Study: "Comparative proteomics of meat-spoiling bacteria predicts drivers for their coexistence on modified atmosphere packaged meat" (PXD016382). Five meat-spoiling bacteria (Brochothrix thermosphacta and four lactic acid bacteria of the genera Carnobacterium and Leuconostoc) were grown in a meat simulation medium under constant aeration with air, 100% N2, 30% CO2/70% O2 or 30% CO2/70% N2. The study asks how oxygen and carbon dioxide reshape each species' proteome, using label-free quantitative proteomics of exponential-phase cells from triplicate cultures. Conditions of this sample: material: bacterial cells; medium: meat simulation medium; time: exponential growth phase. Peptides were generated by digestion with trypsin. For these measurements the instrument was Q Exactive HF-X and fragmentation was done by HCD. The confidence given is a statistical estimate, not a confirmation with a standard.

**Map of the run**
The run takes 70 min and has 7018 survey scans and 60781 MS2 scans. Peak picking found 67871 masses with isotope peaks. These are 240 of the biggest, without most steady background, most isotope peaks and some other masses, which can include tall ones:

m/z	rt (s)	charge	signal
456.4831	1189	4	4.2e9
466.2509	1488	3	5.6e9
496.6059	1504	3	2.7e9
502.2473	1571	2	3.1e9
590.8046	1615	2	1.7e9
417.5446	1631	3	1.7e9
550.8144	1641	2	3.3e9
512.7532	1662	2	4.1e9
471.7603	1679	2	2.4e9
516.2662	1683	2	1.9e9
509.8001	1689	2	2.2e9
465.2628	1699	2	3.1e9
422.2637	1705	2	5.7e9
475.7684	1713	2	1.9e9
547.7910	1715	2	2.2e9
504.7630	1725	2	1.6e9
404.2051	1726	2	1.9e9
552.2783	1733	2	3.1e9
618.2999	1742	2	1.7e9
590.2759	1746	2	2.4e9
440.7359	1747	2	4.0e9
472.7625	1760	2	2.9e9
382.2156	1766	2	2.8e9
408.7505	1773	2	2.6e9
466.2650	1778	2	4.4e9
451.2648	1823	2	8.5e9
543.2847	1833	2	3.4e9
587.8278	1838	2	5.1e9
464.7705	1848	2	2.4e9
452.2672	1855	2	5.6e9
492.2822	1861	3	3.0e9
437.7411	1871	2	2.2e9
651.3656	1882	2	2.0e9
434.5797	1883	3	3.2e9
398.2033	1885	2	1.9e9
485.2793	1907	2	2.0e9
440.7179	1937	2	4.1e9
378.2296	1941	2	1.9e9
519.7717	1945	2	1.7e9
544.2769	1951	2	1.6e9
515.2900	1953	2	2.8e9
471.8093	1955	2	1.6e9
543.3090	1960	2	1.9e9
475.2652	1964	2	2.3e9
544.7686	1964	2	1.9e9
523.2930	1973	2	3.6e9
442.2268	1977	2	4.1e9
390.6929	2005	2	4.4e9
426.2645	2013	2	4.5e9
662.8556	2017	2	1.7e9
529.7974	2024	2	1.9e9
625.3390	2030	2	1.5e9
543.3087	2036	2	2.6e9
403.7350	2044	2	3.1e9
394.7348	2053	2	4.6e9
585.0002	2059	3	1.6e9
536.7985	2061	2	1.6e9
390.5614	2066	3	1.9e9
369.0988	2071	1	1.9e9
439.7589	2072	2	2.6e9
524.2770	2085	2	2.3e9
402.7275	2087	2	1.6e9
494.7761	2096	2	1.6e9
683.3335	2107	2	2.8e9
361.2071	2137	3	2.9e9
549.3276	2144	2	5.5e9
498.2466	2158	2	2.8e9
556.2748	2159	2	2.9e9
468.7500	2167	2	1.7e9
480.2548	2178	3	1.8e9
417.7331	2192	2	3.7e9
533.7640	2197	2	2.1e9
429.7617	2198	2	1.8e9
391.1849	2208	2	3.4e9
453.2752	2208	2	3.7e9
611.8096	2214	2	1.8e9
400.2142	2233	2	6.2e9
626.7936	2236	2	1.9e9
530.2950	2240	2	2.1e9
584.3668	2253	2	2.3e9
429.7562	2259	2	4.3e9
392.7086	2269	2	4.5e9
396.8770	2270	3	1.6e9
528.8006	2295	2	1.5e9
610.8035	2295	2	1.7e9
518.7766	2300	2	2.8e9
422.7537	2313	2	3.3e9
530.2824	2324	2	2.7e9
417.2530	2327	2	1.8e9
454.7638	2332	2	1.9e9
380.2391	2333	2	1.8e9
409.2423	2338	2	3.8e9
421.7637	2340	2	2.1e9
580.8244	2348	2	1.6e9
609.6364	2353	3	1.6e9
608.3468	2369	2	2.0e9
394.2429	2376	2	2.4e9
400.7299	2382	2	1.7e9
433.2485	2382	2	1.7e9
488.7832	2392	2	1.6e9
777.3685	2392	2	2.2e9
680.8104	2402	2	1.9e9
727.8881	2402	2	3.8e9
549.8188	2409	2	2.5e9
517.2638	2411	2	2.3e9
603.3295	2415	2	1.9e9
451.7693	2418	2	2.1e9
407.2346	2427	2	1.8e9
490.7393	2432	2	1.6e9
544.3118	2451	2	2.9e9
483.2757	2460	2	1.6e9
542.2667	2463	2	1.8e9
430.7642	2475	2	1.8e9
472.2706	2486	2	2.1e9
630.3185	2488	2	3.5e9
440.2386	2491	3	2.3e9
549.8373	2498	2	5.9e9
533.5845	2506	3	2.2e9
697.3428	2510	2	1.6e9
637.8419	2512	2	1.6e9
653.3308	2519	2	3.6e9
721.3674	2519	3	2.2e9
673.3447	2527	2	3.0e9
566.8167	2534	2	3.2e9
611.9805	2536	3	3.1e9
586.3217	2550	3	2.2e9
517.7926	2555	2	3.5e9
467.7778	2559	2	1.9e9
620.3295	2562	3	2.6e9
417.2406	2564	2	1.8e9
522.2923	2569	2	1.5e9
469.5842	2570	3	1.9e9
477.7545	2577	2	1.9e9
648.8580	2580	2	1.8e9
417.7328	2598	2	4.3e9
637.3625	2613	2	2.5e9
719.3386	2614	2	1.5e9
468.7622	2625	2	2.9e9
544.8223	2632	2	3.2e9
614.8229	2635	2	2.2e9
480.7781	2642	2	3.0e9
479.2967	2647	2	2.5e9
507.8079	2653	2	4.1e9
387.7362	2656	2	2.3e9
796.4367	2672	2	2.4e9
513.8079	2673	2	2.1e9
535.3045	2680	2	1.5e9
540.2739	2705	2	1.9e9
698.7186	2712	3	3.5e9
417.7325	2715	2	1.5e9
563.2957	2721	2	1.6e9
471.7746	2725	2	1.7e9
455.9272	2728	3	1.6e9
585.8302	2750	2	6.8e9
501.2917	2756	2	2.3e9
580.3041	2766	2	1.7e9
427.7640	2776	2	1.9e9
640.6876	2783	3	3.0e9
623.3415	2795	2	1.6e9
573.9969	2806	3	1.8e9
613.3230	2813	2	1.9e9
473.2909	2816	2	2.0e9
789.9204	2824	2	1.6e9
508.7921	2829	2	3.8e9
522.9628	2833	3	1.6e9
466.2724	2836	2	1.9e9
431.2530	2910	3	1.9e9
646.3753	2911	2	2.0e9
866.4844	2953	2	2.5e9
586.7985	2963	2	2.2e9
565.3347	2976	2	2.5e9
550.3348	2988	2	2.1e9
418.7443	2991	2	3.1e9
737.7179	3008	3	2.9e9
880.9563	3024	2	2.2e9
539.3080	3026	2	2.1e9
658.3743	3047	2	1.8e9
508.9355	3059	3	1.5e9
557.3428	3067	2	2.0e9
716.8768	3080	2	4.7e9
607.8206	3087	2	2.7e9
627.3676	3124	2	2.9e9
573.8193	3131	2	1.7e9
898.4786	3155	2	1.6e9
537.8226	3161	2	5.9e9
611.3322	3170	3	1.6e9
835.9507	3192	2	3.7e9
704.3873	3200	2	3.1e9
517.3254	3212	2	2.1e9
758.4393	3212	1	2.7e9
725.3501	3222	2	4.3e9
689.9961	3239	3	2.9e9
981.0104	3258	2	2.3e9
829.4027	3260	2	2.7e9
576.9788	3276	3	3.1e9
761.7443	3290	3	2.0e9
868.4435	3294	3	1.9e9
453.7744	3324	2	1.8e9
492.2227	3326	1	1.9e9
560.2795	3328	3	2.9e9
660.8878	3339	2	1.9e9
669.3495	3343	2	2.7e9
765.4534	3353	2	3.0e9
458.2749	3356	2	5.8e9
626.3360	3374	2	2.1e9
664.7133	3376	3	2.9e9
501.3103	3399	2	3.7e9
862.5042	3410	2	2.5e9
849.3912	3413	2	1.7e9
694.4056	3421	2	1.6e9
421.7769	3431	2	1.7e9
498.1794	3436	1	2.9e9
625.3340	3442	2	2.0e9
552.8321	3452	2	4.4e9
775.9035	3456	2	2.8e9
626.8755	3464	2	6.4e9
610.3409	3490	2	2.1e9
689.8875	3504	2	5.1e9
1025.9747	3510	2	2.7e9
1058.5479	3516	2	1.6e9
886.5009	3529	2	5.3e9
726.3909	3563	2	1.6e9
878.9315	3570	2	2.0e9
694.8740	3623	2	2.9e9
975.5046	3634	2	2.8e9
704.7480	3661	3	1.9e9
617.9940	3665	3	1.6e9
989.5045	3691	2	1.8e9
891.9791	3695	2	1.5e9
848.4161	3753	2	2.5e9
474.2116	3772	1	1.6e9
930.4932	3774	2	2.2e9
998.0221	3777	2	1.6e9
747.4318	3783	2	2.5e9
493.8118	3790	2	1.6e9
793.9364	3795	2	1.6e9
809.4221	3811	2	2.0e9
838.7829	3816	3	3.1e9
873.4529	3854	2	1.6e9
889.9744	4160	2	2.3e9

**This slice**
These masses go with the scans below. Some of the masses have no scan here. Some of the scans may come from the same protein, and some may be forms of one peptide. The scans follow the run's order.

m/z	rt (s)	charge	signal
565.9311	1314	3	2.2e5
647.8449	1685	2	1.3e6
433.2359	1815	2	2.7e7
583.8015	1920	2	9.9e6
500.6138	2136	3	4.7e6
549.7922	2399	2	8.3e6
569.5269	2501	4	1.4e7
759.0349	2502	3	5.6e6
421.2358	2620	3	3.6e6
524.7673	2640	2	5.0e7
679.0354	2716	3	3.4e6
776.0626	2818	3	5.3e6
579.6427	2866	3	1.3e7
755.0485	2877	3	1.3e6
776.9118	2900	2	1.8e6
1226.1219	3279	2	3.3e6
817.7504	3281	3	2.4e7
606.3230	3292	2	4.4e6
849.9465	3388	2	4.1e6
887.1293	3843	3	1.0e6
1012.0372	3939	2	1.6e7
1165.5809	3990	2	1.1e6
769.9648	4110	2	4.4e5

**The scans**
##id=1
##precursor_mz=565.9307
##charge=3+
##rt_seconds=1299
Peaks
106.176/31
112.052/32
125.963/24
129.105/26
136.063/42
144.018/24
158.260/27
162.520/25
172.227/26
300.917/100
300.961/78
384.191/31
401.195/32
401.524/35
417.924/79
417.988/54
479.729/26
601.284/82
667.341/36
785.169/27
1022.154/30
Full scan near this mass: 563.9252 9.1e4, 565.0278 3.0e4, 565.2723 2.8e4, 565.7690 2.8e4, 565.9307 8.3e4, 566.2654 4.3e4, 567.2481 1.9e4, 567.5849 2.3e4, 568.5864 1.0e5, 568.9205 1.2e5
Fragment assignments: none made
Proposed sequence: unknown

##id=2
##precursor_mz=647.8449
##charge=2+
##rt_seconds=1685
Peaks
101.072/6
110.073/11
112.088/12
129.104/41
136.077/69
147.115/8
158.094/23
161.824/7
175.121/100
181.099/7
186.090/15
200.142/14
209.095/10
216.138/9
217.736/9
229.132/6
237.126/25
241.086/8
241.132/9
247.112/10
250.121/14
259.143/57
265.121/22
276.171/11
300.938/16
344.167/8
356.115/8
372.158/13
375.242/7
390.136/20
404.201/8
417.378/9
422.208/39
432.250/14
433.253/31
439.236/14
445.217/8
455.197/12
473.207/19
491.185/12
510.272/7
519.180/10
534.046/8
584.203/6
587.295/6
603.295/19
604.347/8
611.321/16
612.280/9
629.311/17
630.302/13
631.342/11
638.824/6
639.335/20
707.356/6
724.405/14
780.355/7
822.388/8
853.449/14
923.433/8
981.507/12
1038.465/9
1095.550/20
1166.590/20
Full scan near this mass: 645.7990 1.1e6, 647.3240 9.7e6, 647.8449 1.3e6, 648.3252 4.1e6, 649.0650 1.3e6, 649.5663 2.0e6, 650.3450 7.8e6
Fragment assignments:
101.072,Imm-Q
112.088,Imm-R-NH3
136.077,Imm-Y
158.094,y(1)-NH3
175.121,y(1)
200.142,b(2)
422.208,y(3)-NH3
439.236,y(3)
510.272,y(4)
611.321,y(5)
639.335,prec-NH3^2
724.405,y(6)
853.449,y(7)
981.507,y(8)
1095.550,y(9)
1166.590,y(10)
Proposed sequence: KANQEITATYR
Match probability: 90%
From: PDZ domain-containing protein (KII88_06880, A0AB35G0W8)

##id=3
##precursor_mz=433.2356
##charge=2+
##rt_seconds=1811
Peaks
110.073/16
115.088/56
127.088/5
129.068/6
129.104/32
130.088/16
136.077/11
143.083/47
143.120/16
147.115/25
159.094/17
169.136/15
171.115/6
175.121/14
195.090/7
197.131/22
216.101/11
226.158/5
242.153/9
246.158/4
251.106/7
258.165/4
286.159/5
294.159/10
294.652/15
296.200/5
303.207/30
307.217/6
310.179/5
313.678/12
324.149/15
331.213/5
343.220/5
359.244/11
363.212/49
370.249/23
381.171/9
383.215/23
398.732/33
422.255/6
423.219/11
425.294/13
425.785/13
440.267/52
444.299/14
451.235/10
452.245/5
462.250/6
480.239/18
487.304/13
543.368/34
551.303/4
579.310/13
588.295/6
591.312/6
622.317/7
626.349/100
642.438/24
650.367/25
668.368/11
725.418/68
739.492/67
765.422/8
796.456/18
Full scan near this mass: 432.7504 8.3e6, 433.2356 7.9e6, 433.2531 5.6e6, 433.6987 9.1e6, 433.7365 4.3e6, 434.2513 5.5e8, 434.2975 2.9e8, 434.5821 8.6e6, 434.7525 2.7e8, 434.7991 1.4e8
Fragment assignments:
136.077,Imm-Y
175.121,y(1)
216.101,b(2)
246.158,y(2)
359.244,y(3)
487.304,y(4)
650.367,y(5)
Proposed sequence: TNYQLAR
Match probability: 90%
From: PDZ domain-containing protein (KII88_06880, A0AB35G0W8)

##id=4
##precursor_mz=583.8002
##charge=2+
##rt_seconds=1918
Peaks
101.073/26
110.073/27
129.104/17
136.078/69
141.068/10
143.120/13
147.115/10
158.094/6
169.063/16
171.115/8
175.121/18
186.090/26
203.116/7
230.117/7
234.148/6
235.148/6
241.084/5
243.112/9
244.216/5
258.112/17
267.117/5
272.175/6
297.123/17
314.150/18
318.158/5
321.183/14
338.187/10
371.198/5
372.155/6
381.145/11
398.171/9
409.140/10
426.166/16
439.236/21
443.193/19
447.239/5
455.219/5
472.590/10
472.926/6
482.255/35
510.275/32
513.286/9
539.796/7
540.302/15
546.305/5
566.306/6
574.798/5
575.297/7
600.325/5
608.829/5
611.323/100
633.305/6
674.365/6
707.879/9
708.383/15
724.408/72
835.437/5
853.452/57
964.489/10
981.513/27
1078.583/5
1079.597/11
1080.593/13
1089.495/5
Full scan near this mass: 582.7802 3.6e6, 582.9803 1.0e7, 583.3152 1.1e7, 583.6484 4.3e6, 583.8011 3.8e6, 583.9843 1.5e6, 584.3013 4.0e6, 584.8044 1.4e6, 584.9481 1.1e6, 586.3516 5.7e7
Compared with scan 2, the neutral mass is about 128.09 Da lighter. The peaks in common include that scan's y(1), y(3), y(4), y(5), y(6), y(7) and y(8).
Fragment assignments:
101.073,Imm-Q
136.078,Imm-Y
158.094,a(2)
169.063,b(2)-NH3
175.121,y(1)
186.090,b(2)
230.117,int(QE-CO)
243.112,int(NQ)
258.112,int(QE)
297.123,b(3)-NH3
314.150,b(3)
338.187,y(2)
371.198,int(QEI)
372.155,int(NQE)
426.166,b(4)-NH3
439.236,y(3)
443.193,b(4)
482.255,y(8)-H2O^2
510.275,y(4)
574.798,prec-H2O^2
575.297,prec-H2O^2 13C
611.323,y(5)
724.408,y(6)
835.437,y(7)-H2O
853.452,y(7)
964.489,y(8)-NH3
981.513,y(8)
Proposed sequence: ANQEITATYR
Match probability: 99%
From: PDZ domain-containing protein (KII88_06880, A0AB35G0W8)

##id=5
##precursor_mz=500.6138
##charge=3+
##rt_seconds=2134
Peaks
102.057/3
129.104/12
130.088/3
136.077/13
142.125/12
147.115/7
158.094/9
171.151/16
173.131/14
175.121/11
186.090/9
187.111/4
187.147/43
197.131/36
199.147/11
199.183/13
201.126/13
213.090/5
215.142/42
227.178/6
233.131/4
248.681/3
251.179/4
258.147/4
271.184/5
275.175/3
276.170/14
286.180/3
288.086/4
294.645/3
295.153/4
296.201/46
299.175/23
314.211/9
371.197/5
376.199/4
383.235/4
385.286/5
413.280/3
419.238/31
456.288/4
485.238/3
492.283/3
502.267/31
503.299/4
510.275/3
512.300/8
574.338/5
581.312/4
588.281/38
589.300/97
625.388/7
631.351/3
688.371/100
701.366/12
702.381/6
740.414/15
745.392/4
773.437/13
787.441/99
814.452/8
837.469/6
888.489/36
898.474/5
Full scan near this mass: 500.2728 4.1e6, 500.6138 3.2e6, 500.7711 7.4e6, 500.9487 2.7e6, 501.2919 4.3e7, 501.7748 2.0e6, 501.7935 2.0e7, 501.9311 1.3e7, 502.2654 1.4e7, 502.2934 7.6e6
Fragment assignments:
102.057,Imm-E
129.104,y(1)-H2O
130.088,y(1)-NH3
147.115,y(1)
258.147,y(2)-NH3
275.175,y(2)
456.288,b(4)
631.351,y(5)
745.392,y(6)
Proposed sequence: IKDVIGENNELQK
Match probability: 90%
From: Uncharacterized protein (KII88_00200, A0AB35FWL0)
Likely co-fragmented peptide: NALIPDNSR/2 at m/z 500.27, with y(1) 175.121, b(2) 186.090, b(3) 299.175, y(3) 376.199, y(5) 588.281, y(6) 701.366, y(7) 814.452

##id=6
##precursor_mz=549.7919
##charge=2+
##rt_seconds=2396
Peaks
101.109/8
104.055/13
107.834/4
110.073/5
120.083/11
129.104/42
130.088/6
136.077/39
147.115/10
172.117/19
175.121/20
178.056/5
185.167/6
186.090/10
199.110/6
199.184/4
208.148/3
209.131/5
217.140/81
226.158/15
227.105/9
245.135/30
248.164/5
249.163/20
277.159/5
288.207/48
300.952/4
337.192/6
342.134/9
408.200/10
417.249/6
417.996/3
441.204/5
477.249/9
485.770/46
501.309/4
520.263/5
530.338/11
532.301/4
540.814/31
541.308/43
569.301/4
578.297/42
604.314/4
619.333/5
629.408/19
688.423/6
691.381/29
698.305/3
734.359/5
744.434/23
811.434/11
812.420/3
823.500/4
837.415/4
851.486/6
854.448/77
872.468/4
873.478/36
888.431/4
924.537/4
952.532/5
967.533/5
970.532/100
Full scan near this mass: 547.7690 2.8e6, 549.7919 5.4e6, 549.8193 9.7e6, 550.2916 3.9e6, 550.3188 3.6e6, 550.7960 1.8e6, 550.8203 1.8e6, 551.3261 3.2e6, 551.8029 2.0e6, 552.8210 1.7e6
Fragment assignments:
104.055,Imm-M
136.077,Imm-Y
175.121,y(1)
217.140,a(2)
245.135,b(2)
337.192,y(6)-H2O^2
408.200,b(3)
477.249,y(4)
578.297,y(5)
691.381,y(6)
837.415,y(7)-NH3
854.448,y(7)
967.533,y(8)
Proposed sequence: MIYITSNTR
Match probability: 99%
From: YitT family protein (KII88_09060, A0AB35G117)
Likely co-fragmented peptide: KPEDVLEIR/2 at m/z 549.82, with b(2) 226.158, y(2) 288.207, y(3) 417.249, y(4) 530.338, b(5) 569.301, y(5) 629.408, y(6) 744.434, b(7) 811.434, y(7) 873.478, y(8) 970.532

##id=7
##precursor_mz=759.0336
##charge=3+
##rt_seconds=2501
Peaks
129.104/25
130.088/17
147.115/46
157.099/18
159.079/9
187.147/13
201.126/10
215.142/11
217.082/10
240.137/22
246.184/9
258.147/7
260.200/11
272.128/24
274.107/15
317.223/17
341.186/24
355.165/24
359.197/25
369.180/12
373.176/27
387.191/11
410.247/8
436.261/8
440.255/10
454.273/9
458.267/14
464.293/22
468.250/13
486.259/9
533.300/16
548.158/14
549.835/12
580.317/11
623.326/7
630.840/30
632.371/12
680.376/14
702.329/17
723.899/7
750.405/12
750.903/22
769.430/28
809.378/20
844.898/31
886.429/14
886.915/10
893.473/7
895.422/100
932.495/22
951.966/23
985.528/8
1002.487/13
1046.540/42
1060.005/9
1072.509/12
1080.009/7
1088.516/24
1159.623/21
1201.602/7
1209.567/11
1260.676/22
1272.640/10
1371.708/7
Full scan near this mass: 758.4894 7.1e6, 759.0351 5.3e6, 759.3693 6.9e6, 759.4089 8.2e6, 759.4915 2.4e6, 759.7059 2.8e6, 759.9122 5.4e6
Fragment assignments:
129.104,a(2)
130.088,y(1)-NH3
147.115,y(1)
157.099,b(2)
187.147,int(TI-CO)
215.142,int(TI)
260.200,y(2)
272.128,b(3)
274.107,int(GDT)
355.165,b(4)-H2O
373.176,b(4)
387.191,int(GDTI)
458.267,a(5)
464.293,y(4)
468.250,b(5)-H2O
486.259,b(5)
702.329,y(12)^2
809.378,y(14)^2
844.898,y(15)^2
886.915,y(16)-NH3^2
895.422,y(16)^2
951.966,y(17)^2
1002.487,y(18)^2
1060.005,y(19)^2
1072.509,y(9)
1080.009,y(20)-NH3^2
1088.516,y(20)^2
1209.567,y(10)
Proposed sequence: VGDTITAVDGHHYENSDGFIK
Match probability: 99%
From: PDZ domain-containing protein (KII88_06880, A0AB35G0W8)
Likely co-fragmented peptide: ASVTLNYHVTDAVK/2 at m/z 759.41, with b(2) 159.079, y(2) 246.184, b(3) 258.147, y(3) 317.223, b(4) 359.197, y(5) 533.300, y(6) 632.371, y(7) 769.430, y(8) 932.495, b(9) 985.528, y(9) 1046.540, y(10) 1159.623, b(11) 1201.602, y(11) 1260.676, b(12) 1272.640, b(13) 1371.708

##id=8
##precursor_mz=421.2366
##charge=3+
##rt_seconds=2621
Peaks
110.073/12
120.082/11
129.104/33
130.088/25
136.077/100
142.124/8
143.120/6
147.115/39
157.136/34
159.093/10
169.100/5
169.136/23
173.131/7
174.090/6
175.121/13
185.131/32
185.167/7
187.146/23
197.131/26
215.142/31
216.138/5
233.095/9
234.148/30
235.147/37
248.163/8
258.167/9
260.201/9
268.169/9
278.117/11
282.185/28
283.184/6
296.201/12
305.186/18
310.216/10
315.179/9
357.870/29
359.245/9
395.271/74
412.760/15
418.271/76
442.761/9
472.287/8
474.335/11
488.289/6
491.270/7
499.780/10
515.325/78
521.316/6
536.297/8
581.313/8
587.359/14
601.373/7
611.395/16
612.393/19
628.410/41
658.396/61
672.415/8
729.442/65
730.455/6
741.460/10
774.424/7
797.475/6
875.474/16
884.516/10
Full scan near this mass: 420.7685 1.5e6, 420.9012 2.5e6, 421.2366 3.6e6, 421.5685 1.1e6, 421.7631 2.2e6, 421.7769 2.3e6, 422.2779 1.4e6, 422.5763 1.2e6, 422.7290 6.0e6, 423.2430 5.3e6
Fragment assignments:
110.073,Imm-H
129.104,y(1)-H2O
130.088,y(1)-NH3
136.077,Imm-Y
147.115,y(1)
159.093,Imm-W
187.146,y(3)^2
235.147,a(2)
260.201,y(2)
442.761,y(7)^2
474.335,y(4)
491.270,y(8)-NH3^2
499.780,y(8)^2
581.313,y(9)^2
611.395,y(5)
612.393,y(5) 13C
797.475,y(6)
884.516,y(7)
Proposed sequence: VYNSWHTLIK at M+1
Match probability: 99%
From: HTH-type transcriptional regulator SarZ (KII88_07960, A0AB35G0I3)

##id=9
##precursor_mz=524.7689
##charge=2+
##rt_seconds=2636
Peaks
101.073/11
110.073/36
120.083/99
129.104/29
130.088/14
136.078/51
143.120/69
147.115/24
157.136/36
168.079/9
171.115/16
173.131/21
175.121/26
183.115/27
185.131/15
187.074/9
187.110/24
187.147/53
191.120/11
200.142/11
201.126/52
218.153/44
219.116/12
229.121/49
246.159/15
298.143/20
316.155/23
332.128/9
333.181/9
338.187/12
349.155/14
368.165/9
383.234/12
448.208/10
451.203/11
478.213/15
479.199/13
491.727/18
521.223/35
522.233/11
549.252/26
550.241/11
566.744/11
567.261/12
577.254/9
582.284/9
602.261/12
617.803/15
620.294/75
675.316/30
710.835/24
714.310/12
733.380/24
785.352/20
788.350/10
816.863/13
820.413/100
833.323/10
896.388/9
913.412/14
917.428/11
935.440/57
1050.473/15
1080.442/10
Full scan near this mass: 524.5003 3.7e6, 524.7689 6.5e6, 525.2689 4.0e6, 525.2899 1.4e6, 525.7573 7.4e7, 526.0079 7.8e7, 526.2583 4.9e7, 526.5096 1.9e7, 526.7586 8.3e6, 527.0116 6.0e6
Fragment assignments:
101.073,Imm-Q
129.104,y(1)-H2O
130.088,y(1)-NH3
147.115,y(1)
201.126,a(2)
229.121,b(2)
298.143,b(3)-H2O
316.155,b(3)
620.294,y(5)
733.380,y(6)
820.413,y(7)
917.428,y(8)-H2O
935.440,y(8)
Proposed sequence: IDSLTDEQK
Match probability: 90%
From: ABC transporter domain-containing protein (RAK27_01155, A0AAW9JU97, Carnobacterium maltaromaticum)

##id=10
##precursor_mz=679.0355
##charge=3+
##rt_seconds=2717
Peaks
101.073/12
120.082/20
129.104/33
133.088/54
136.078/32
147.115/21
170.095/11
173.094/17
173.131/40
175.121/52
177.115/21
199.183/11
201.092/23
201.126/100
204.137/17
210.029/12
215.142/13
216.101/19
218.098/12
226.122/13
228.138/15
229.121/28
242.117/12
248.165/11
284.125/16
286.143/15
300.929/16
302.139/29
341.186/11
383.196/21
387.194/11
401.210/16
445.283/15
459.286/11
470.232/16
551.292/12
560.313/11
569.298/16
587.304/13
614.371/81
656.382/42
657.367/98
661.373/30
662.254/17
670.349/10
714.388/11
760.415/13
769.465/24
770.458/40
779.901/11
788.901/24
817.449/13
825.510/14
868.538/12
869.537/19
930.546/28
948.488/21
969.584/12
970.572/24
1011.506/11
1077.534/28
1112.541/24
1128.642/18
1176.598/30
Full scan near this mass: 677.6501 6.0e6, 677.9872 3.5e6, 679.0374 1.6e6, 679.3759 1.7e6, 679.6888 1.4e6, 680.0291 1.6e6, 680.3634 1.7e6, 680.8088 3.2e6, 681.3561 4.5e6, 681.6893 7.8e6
Fragment assignments: none made
Proposed sequence: no reliable match

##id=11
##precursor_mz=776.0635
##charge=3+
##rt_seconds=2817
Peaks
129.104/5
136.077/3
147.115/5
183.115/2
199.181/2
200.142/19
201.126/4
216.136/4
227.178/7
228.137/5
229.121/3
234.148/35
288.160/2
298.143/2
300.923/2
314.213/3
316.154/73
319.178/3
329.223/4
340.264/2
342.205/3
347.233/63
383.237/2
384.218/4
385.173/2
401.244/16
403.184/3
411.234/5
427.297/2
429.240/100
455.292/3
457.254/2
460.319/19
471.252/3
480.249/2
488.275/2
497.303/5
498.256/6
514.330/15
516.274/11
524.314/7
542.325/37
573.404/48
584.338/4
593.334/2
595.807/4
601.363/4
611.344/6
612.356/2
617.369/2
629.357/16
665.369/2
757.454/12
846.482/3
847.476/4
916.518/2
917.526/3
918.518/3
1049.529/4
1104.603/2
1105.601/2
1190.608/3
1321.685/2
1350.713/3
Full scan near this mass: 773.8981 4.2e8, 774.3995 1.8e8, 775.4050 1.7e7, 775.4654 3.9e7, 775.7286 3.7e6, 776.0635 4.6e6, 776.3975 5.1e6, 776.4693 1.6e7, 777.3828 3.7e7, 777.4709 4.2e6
Fragment assignments:
129.104,y(1)-H2O
136.077,Imm-Y
147.115,y(1)
200.142,a(2)
228.137,b(2)
298.143,b(3)-NH3
617.369,y(6)
916.518,y(9)
917.526,y(9) 13C
1049.529,y(21)^2
1350.713,y(13)
Proposed sequence: NISGTGTMNVN[Deamidated]GYVGEIGGIDKK at M+1
Match probability: 25%
Not ruled out: NISGTGTMN[Deamidated]VNGYVGEIGGIDKK at M+1 5%
From: PDZ domain-containing protein (KII88_06880, A0AB35G0W8), if the peptide is right

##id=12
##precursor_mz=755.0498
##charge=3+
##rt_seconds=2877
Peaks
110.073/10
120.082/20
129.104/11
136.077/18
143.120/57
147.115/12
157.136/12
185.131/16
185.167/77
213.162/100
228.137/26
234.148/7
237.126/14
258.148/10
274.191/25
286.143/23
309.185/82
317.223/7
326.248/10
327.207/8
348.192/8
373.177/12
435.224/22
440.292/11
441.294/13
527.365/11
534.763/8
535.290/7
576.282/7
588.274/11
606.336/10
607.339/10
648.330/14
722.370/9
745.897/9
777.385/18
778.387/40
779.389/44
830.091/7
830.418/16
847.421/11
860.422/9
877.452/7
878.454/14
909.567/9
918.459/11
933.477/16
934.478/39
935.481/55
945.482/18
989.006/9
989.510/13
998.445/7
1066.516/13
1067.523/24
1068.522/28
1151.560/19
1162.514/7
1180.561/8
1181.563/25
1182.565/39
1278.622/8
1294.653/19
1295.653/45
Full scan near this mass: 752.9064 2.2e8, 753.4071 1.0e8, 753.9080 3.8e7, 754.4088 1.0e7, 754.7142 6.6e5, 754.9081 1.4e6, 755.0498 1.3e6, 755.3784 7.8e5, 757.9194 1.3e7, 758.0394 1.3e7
Fragment assignments: none made
Proposed sequence: unknown

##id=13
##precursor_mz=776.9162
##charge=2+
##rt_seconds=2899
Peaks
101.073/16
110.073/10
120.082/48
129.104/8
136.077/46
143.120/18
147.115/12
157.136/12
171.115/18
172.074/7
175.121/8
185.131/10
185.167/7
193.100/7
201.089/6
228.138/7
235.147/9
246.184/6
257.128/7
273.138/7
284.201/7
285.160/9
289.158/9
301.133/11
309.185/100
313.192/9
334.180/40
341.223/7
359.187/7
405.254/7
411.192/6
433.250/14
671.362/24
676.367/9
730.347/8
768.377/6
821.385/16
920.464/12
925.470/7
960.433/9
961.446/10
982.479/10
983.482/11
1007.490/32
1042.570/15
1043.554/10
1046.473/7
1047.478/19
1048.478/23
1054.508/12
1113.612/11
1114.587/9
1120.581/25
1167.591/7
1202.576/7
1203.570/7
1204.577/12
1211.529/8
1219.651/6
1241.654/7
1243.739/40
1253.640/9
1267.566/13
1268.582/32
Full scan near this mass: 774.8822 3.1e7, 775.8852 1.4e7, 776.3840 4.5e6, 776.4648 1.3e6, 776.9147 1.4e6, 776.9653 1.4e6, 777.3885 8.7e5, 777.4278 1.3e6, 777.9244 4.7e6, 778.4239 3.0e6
Fragment assignments:
110.073,Imm-H
120.082,Imm-F
129.104,y(1)-H2O
136.077,Imm-Y
143.120,a(2)
147.115,y(1)
171.115,b(2)
334.180,b(3)
405.254,a(4)
411.192,y(7)^2
433.250,b(4)
821.385,y(7)
920.464,y(8)
1007.490,y(9)
1120.581,y(10)
1219.651,y(11)
Proposed sequence: GIYVLSVSDTSHFK
Match probability: 99%
From: PDZ domain-containing protein (KII88_06880, A0AB35G0W8)

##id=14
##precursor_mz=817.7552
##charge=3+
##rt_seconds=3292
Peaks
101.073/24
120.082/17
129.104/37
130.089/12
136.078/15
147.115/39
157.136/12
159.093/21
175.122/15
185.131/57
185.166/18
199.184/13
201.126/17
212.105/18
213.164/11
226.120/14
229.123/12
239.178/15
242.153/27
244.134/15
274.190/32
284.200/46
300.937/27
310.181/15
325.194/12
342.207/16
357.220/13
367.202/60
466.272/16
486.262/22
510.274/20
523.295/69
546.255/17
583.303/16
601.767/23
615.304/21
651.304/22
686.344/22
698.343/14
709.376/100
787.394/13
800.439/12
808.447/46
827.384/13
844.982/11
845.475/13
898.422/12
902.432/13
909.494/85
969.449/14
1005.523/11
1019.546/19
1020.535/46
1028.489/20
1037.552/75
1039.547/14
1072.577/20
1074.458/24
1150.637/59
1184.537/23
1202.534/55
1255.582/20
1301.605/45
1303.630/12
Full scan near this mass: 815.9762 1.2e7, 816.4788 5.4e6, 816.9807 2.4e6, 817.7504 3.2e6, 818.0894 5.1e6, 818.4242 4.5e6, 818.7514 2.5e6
Fragment assignments:
101.073,Imm-Q
129.104,y(1)-H2O
130.089,y(1)-NH3
136.078,Imm-Y
147.115,y(1)
159.093,Imm-W
185.166,int(VI-CO)
201.126,int(TV)
213.164,int(VI)
226.120,b(2)-H2O
242.153,int(IQ)
244.134,b(2)
310.181,y(2)
357.220,b(3)
367.202,y(3)
466.272,y(4)
486.262,b(4)
510.274,y(9)-H2O^2
523.295,y(5)
615.304,b(5)
686.344,b(6)
698.343,b(13)-H2O^2
709.376,y(6)
787.394,b(7)
808.447,y(7)
909.494,y(8)
1019.546,y(9)-H2O
1020.535,y(9)-NH3
1037.552,y(9)
1150.637,y(10)
Proposed sequence: DKIEEATNGDQVIQTVWGVGYK at M+1
Match probability: 90%
From: Response regulator transcription factor (KII88_02660, A0AB35FYC8)

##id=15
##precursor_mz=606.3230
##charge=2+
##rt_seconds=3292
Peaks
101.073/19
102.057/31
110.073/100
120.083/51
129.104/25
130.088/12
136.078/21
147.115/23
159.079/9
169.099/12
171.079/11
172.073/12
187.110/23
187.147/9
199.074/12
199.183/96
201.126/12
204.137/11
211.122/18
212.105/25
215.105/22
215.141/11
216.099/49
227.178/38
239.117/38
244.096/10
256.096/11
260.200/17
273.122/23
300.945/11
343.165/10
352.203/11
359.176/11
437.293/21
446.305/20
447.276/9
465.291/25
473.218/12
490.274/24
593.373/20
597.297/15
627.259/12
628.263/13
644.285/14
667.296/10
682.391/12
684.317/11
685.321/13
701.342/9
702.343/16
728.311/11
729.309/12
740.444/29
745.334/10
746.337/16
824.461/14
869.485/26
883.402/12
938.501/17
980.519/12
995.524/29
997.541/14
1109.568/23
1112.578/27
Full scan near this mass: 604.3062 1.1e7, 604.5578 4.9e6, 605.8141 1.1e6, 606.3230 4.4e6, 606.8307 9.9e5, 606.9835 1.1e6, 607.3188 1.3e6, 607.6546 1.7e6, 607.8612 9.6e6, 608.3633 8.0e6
Fragment assignments:
101.073,Imm-Q
102.057,Imm-E
120.083,Imm-F
129.104,y(1)-H2O
130.088,y(1)-NH3
147.115,y(1)
187.110,a(2)
215.105,b(2)
260.200,y(2)
343.165,b(3)
446.305,y(4)
490.274,y(8)-H2O^2
593.373,y(5)
740.444,y(6)
869.485,y(7)
980.519,y(8)-NH3
997.541,y(8)
1112.578,y(9)
Proposed sequence: VDQEFFSVLK
Match probability: 90%
From: HTH-type transcriptional regulator SarZ (KII88_07960, A0AB35G0I3)

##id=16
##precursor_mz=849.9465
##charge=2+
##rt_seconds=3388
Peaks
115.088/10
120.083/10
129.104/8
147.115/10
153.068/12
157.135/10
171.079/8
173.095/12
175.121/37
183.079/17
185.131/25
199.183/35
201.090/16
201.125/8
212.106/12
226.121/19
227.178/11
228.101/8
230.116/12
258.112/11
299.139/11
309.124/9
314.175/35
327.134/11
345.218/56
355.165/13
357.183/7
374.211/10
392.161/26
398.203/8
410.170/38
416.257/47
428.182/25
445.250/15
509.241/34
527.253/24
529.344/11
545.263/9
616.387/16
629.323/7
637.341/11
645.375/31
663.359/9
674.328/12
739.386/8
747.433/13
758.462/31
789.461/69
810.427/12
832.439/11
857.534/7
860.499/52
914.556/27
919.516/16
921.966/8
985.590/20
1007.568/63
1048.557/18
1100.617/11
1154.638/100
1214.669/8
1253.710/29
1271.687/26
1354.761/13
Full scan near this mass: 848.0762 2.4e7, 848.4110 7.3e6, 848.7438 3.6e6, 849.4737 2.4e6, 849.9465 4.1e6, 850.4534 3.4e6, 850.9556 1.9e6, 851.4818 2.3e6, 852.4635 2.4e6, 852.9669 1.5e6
Fragment assignments:
120.083,Imm-F
129.104,y(1)-H2O
147.115,y(1)
157.135,int(IA-CO)
173.095,a(2)
183.079,b(2)-H2O
185.131,int(IA)
201.090,b(2)
201.125,int(TV)
230.116,a(3)
258.112,b(3)
327.134,b(4)-H2O
345.218,y(3)
374.211,int(PYI)
416.257,y(4)
428.182,b(5)-H2O
445.250,int(APYI)
527.253,b(6)-H2O
529.344,y(5)
545.263,b(6)
674.328,b(7)-H2O
789.461,y(7)
860.499,y(8)
1007.568,y(9)
1154.638,y(10)
1253.710,y(11)
1354.761,y(12)
Proposed sequence: EAGSTVFFAPYIAPTK
Match probability: 90%
From: PDZ domain-containing protein (KII88_06880, A0AB35G0W8)

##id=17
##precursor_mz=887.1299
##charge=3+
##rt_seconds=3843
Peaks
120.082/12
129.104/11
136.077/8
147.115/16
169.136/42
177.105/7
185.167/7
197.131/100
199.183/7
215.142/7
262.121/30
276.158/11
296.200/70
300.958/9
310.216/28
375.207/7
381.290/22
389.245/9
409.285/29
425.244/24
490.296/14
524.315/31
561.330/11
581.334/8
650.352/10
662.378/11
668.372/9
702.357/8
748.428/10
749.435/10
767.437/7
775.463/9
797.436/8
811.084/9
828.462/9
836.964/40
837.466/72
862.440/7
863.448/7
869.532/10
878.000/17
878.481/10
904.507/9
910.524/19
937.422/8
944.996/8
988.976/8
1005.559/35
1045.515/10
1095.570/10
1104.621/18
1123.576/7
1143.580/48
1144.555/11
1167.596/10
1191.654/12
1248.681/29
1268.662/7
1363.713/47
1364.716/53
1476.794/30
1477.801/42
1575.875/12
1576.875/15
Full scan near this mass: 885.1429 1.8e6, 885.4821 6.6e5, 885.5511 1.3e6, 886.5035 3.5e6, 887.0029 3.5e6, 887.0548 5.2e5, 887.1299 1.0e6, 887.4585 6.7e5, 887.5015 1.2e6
Fragment assignments:
120.082,Imm-F
136.077,Imm-Y
147.115,y(1)
748.428,y(7)
749.435,y(7) 13C
862.440,y(15)-NH3^2
1123.576,y(20)^2
Proposed sequence: IGGPSGGLMFTLQMYDQLTGDKLSK at M+2
Match probability: 45%
From: PDZ domain-containing protein (KII88_06880, A0AB35G0W8), if the peptide is right

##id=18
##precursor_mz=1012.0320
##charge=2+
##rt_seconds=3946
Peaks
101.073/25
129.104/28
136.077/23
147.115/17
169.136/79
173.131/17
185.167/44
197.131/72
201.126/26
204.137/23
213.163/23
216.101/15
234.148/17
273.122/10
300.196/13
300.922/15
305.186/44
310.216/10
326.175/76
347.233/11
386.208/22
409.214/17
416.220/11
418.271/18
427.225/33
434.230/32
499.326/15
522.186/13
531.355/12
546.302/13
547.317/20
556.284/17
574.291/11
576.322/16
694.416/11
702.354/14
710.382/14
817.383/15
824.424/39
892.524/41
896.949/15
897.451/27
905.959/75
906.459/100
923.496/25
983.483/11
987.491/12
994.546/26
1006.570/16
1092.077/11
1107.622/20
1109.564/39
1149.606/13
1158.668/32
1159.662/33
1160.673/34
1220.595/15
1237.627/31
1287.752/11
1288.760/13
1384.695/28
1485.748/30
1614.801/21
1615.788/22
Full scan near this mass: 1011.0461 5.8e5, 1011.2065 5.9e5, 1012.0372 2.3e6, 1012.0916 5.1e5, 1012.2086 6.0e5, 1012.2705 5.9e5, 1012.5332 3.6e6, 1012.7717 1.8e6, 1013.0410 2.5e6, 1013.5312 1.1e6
Fragment assignments:
101.073,Imm-Q
129.104,y(1)-H2O
136.077,Imm-Y
147.115,y(1)
169.136,int(PV-CO)
185.167,a(2)
197.131,int(PV)
204.137,y(2)
213.163,b(2)
305.186,y(3)
310.216,b(3)
326.175,int(PVE)
416.220,y(4)-H2O
427.225,int(PVET)
434.230,y(4)
547.317,y(5)
702.354,int(PVETFQ)
710.382,y(6)
824.424,y(7)
896.949,y(16)-H2O^2
897.451,y(16)-NH3^2
905.959,y(16)^2
906.459,y(16)^2 13C
923.496,y(8)
1109.564,y(10)
1220.595,y(11)-NH3
1237.627,y(11)
1384.695,y(12)
1485.748,y(13)
1614.801,y(14)
Proposed sequence: VIPVETFQDAVNYLETGK
Match probability: 99%
From: PDZ domain-containing protein (KII88_06880, A0AB35G0W8)

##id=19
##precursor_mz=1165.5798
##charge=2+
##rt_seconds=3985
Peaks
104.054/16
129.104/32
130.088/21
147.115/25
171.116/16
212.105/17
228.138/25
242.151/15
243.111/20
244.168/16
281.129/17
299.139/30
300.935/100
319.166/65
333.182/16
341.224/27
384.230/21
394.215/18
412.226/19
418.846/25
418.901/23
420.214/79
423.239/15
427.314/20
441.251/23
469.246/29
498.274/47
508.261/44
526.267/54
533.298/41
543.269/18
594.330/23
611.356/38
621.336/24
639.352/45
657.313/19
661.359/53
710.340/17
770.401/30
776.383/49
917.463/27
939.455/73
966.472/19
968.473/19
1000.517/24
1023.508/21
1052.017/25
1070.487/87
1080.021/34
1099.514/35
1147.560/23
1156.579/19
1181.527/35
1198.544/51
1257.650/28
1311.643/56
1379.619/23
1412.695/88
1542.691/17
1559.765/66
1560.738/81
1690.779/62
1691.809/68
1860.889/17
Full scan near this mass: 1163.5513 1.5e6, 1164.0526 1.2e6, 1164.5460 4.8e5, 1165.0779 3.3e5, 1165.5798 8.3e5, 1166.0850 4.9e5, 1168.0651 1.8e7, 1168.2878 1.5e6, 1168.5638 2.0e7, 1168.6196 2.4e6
Fragment assignments:
104.054,Imm-M
129.104,y(1)-H2O
130.088,y(1)-NH3
147.115,y(1)
171.116,b(2)
212.105,int(GGP)
228.138,b(3)
242.151,int(LQ)
299.139,int(GGPS)
319.166,y(3)
384.230,a(5)
394.215,b(5)-H2O
412.226,b(5)
420.214,y(4)
441.251,a(6)
469.246,b(6)
498.274,a(7)
508.261,b(7)-H2O
526.267,b(7)
533.298,y(5)
543.269,int(PSGGLM)
611.356,a(8)
621.336,b(8)-H2O
639.352,b(8)
661.359,y(6)
770.401,b(9)
776.383,y(7)
917.463,b(10)
939.455,y(8)
1000.517,b(11)-H2O
1070.487,y(9)
1080.021,y(20)^2
1099.514,y(21)-H2O^2
1156.579,prec-NH3^2
1181.527,y(10)-NH3
1198.544,y(10)
1311.643,y(11)
1412.695,y(12)
1559.765,y(13)
1690.779,y(14)
1860.889,y(16)
Proposed sequence: IGGPSGGLMFTLQMYDQLTGDK at M+1
Match probability: 99%
From: PDZ domain-containing protein (KII88_06880, A0AB35G0W8)

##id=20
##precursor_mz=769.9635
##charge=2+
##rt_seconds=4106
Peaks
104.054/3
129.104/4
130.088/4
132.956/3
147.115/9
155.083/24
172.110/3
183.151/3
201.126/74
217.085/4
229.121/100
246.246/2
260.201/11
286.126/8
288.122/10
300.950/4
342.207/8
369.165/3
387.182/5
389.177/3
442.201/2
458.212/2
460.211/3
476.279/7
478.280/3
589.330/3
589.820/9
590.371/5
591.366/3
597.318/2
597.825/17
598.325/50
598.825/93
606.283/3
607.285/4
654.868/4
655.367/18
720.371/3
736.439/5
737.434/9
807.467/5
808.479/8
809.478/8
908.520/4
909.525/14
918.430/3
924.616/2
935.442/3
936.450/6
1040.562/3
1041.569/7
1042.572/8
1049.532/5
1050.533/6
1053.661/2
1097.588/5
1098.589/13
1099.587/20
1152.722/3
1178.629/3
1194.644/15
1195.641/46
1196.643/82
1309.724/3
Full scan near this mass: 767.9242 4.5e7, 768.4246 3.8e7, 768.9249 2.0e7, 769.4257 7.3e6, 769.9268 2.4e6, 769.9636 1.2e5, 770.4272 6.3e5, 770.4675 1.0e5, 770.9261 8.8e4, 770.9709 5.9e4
Fragment assignments:
129.104,y(1)-H2O
130.088,y(1)-NH3
147.115,y(1)
217.085,b(2)
260.201,y(2)
288.122,b(3)
387.182,b(4)
924.616,y(8)
1053.661,y(9)
1152.722,y(10)
Proposed sequence: SEAVVEPLLLDILK
Match probability: 30%
From: Uncharacterized protein (KII88_00200, A0AB35FWL0), if the peptide is right

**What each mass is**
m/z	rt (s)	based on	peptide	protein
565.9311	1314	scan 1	unknown	-
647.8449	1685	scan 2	KANQEITATYR	PDZ domain-containing protein (A0AB35G0W8)
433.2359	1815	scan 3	TNYQLAR	PDZ domain-containing protein (A0AB35G0W8)
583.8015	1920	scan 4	ANQEITATYR	PDZ domain-containing protein (A0AB35G0W8)
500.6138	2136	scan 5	IKDVIGENNELQK	Uncharacterized protein (A0AB35FWL0)
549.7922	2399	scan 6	MIYITSNTR	YitT family protein (A0AB35G117)
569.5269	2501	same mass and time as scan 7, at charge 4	VGDTITAVDGHHYENSDGFIK	PDZ domain-containing protein (A0AB35G0W8)
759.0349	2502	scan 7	VGDTITAVDGHHYENSDGFIK	PDZ domain-containing protein (A0AB35G0W8)
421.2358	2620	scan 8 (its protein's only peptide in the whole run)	VYNSWHTLIK at M+1	HTH-type transcriptional regulator SarZ (A0AB35G0I3) (rests on one peptide)
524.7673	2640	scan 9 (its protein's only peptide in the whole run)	IDSLTDEQK	ABC transporter domain-containing protein (A0AAW9JU97) (rests on one peptide)
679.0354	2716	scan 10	unknown	-
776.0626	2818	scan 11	NISGTGTMNVN[Deamidated]GYVGEIGGIDKK at M+1 (only a guess)	PDZ domain-containing protein (A0AB35G0W8), if the peptide is right
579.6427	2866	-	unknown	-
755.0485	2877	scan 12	unknown	-
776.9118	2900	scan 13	GIYVLSVSDTSHFK	PDZ domain-containing protein (A0AB35G0W8)
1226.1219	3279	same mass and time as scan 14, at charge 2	DKIEEATNGDQVIQTVWGVGYK at M+1	Response regulator transcription factor (A0AB35FYC8)
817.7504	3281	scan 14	DKIEEATNGDQVIQTVWGVGYK at M+1	Response regulator transcription factor (A0AB35FYC8)
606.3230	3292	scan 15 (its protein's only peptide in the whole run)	VDQEFFSVLK	HTH-type transcriptional regulator SarZ (A0AB35G0I3) (rests on one peptide)
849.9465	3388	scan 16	EAGSTVFFAPYIAPTK	PDZ domain-containing protein (A0AB35G0W8)
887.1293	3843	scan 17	IGGPSGGLMFTLQMYDQLTGDKLSK at M+2 (only a guess)	PDZ domain-containing protein (A0AB35G0W8), if the peptide is right
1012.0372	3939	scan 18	VIPVETFQDAVNYLETGK	PDZ domain-containing protein (A0AB35G0W8)
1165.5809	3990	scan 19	IGGPSGGLMFTLQMYDQLTGDK at M+1	PDZ domain-containing protein (A0AB35G0W8)
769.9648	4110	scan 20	SEAVVEPLLLDILK (only a guess)	Uncharacterized protein (A0AB35FWL0), if the peptide is right

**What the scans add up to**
- Scans 2, 3, 4, 7, 13, 16, 18 and 19: 8 peptides of PDZ domain-containing protein (KII88_06880, A0AB35G0W8). These scans cover residues 120-144, 149-169, 238-259, 293-308, 319-325 and 337-354 of its 363 residues. Scans 11 and 17 may belong here too.
- Scans 8 and 15: 2 peptides of HTH-type transcriptional regulator SarZ (KII88_07960, A0AB35G0I3). These scans cover residues 24-33 and 125-134 of its 159 residues.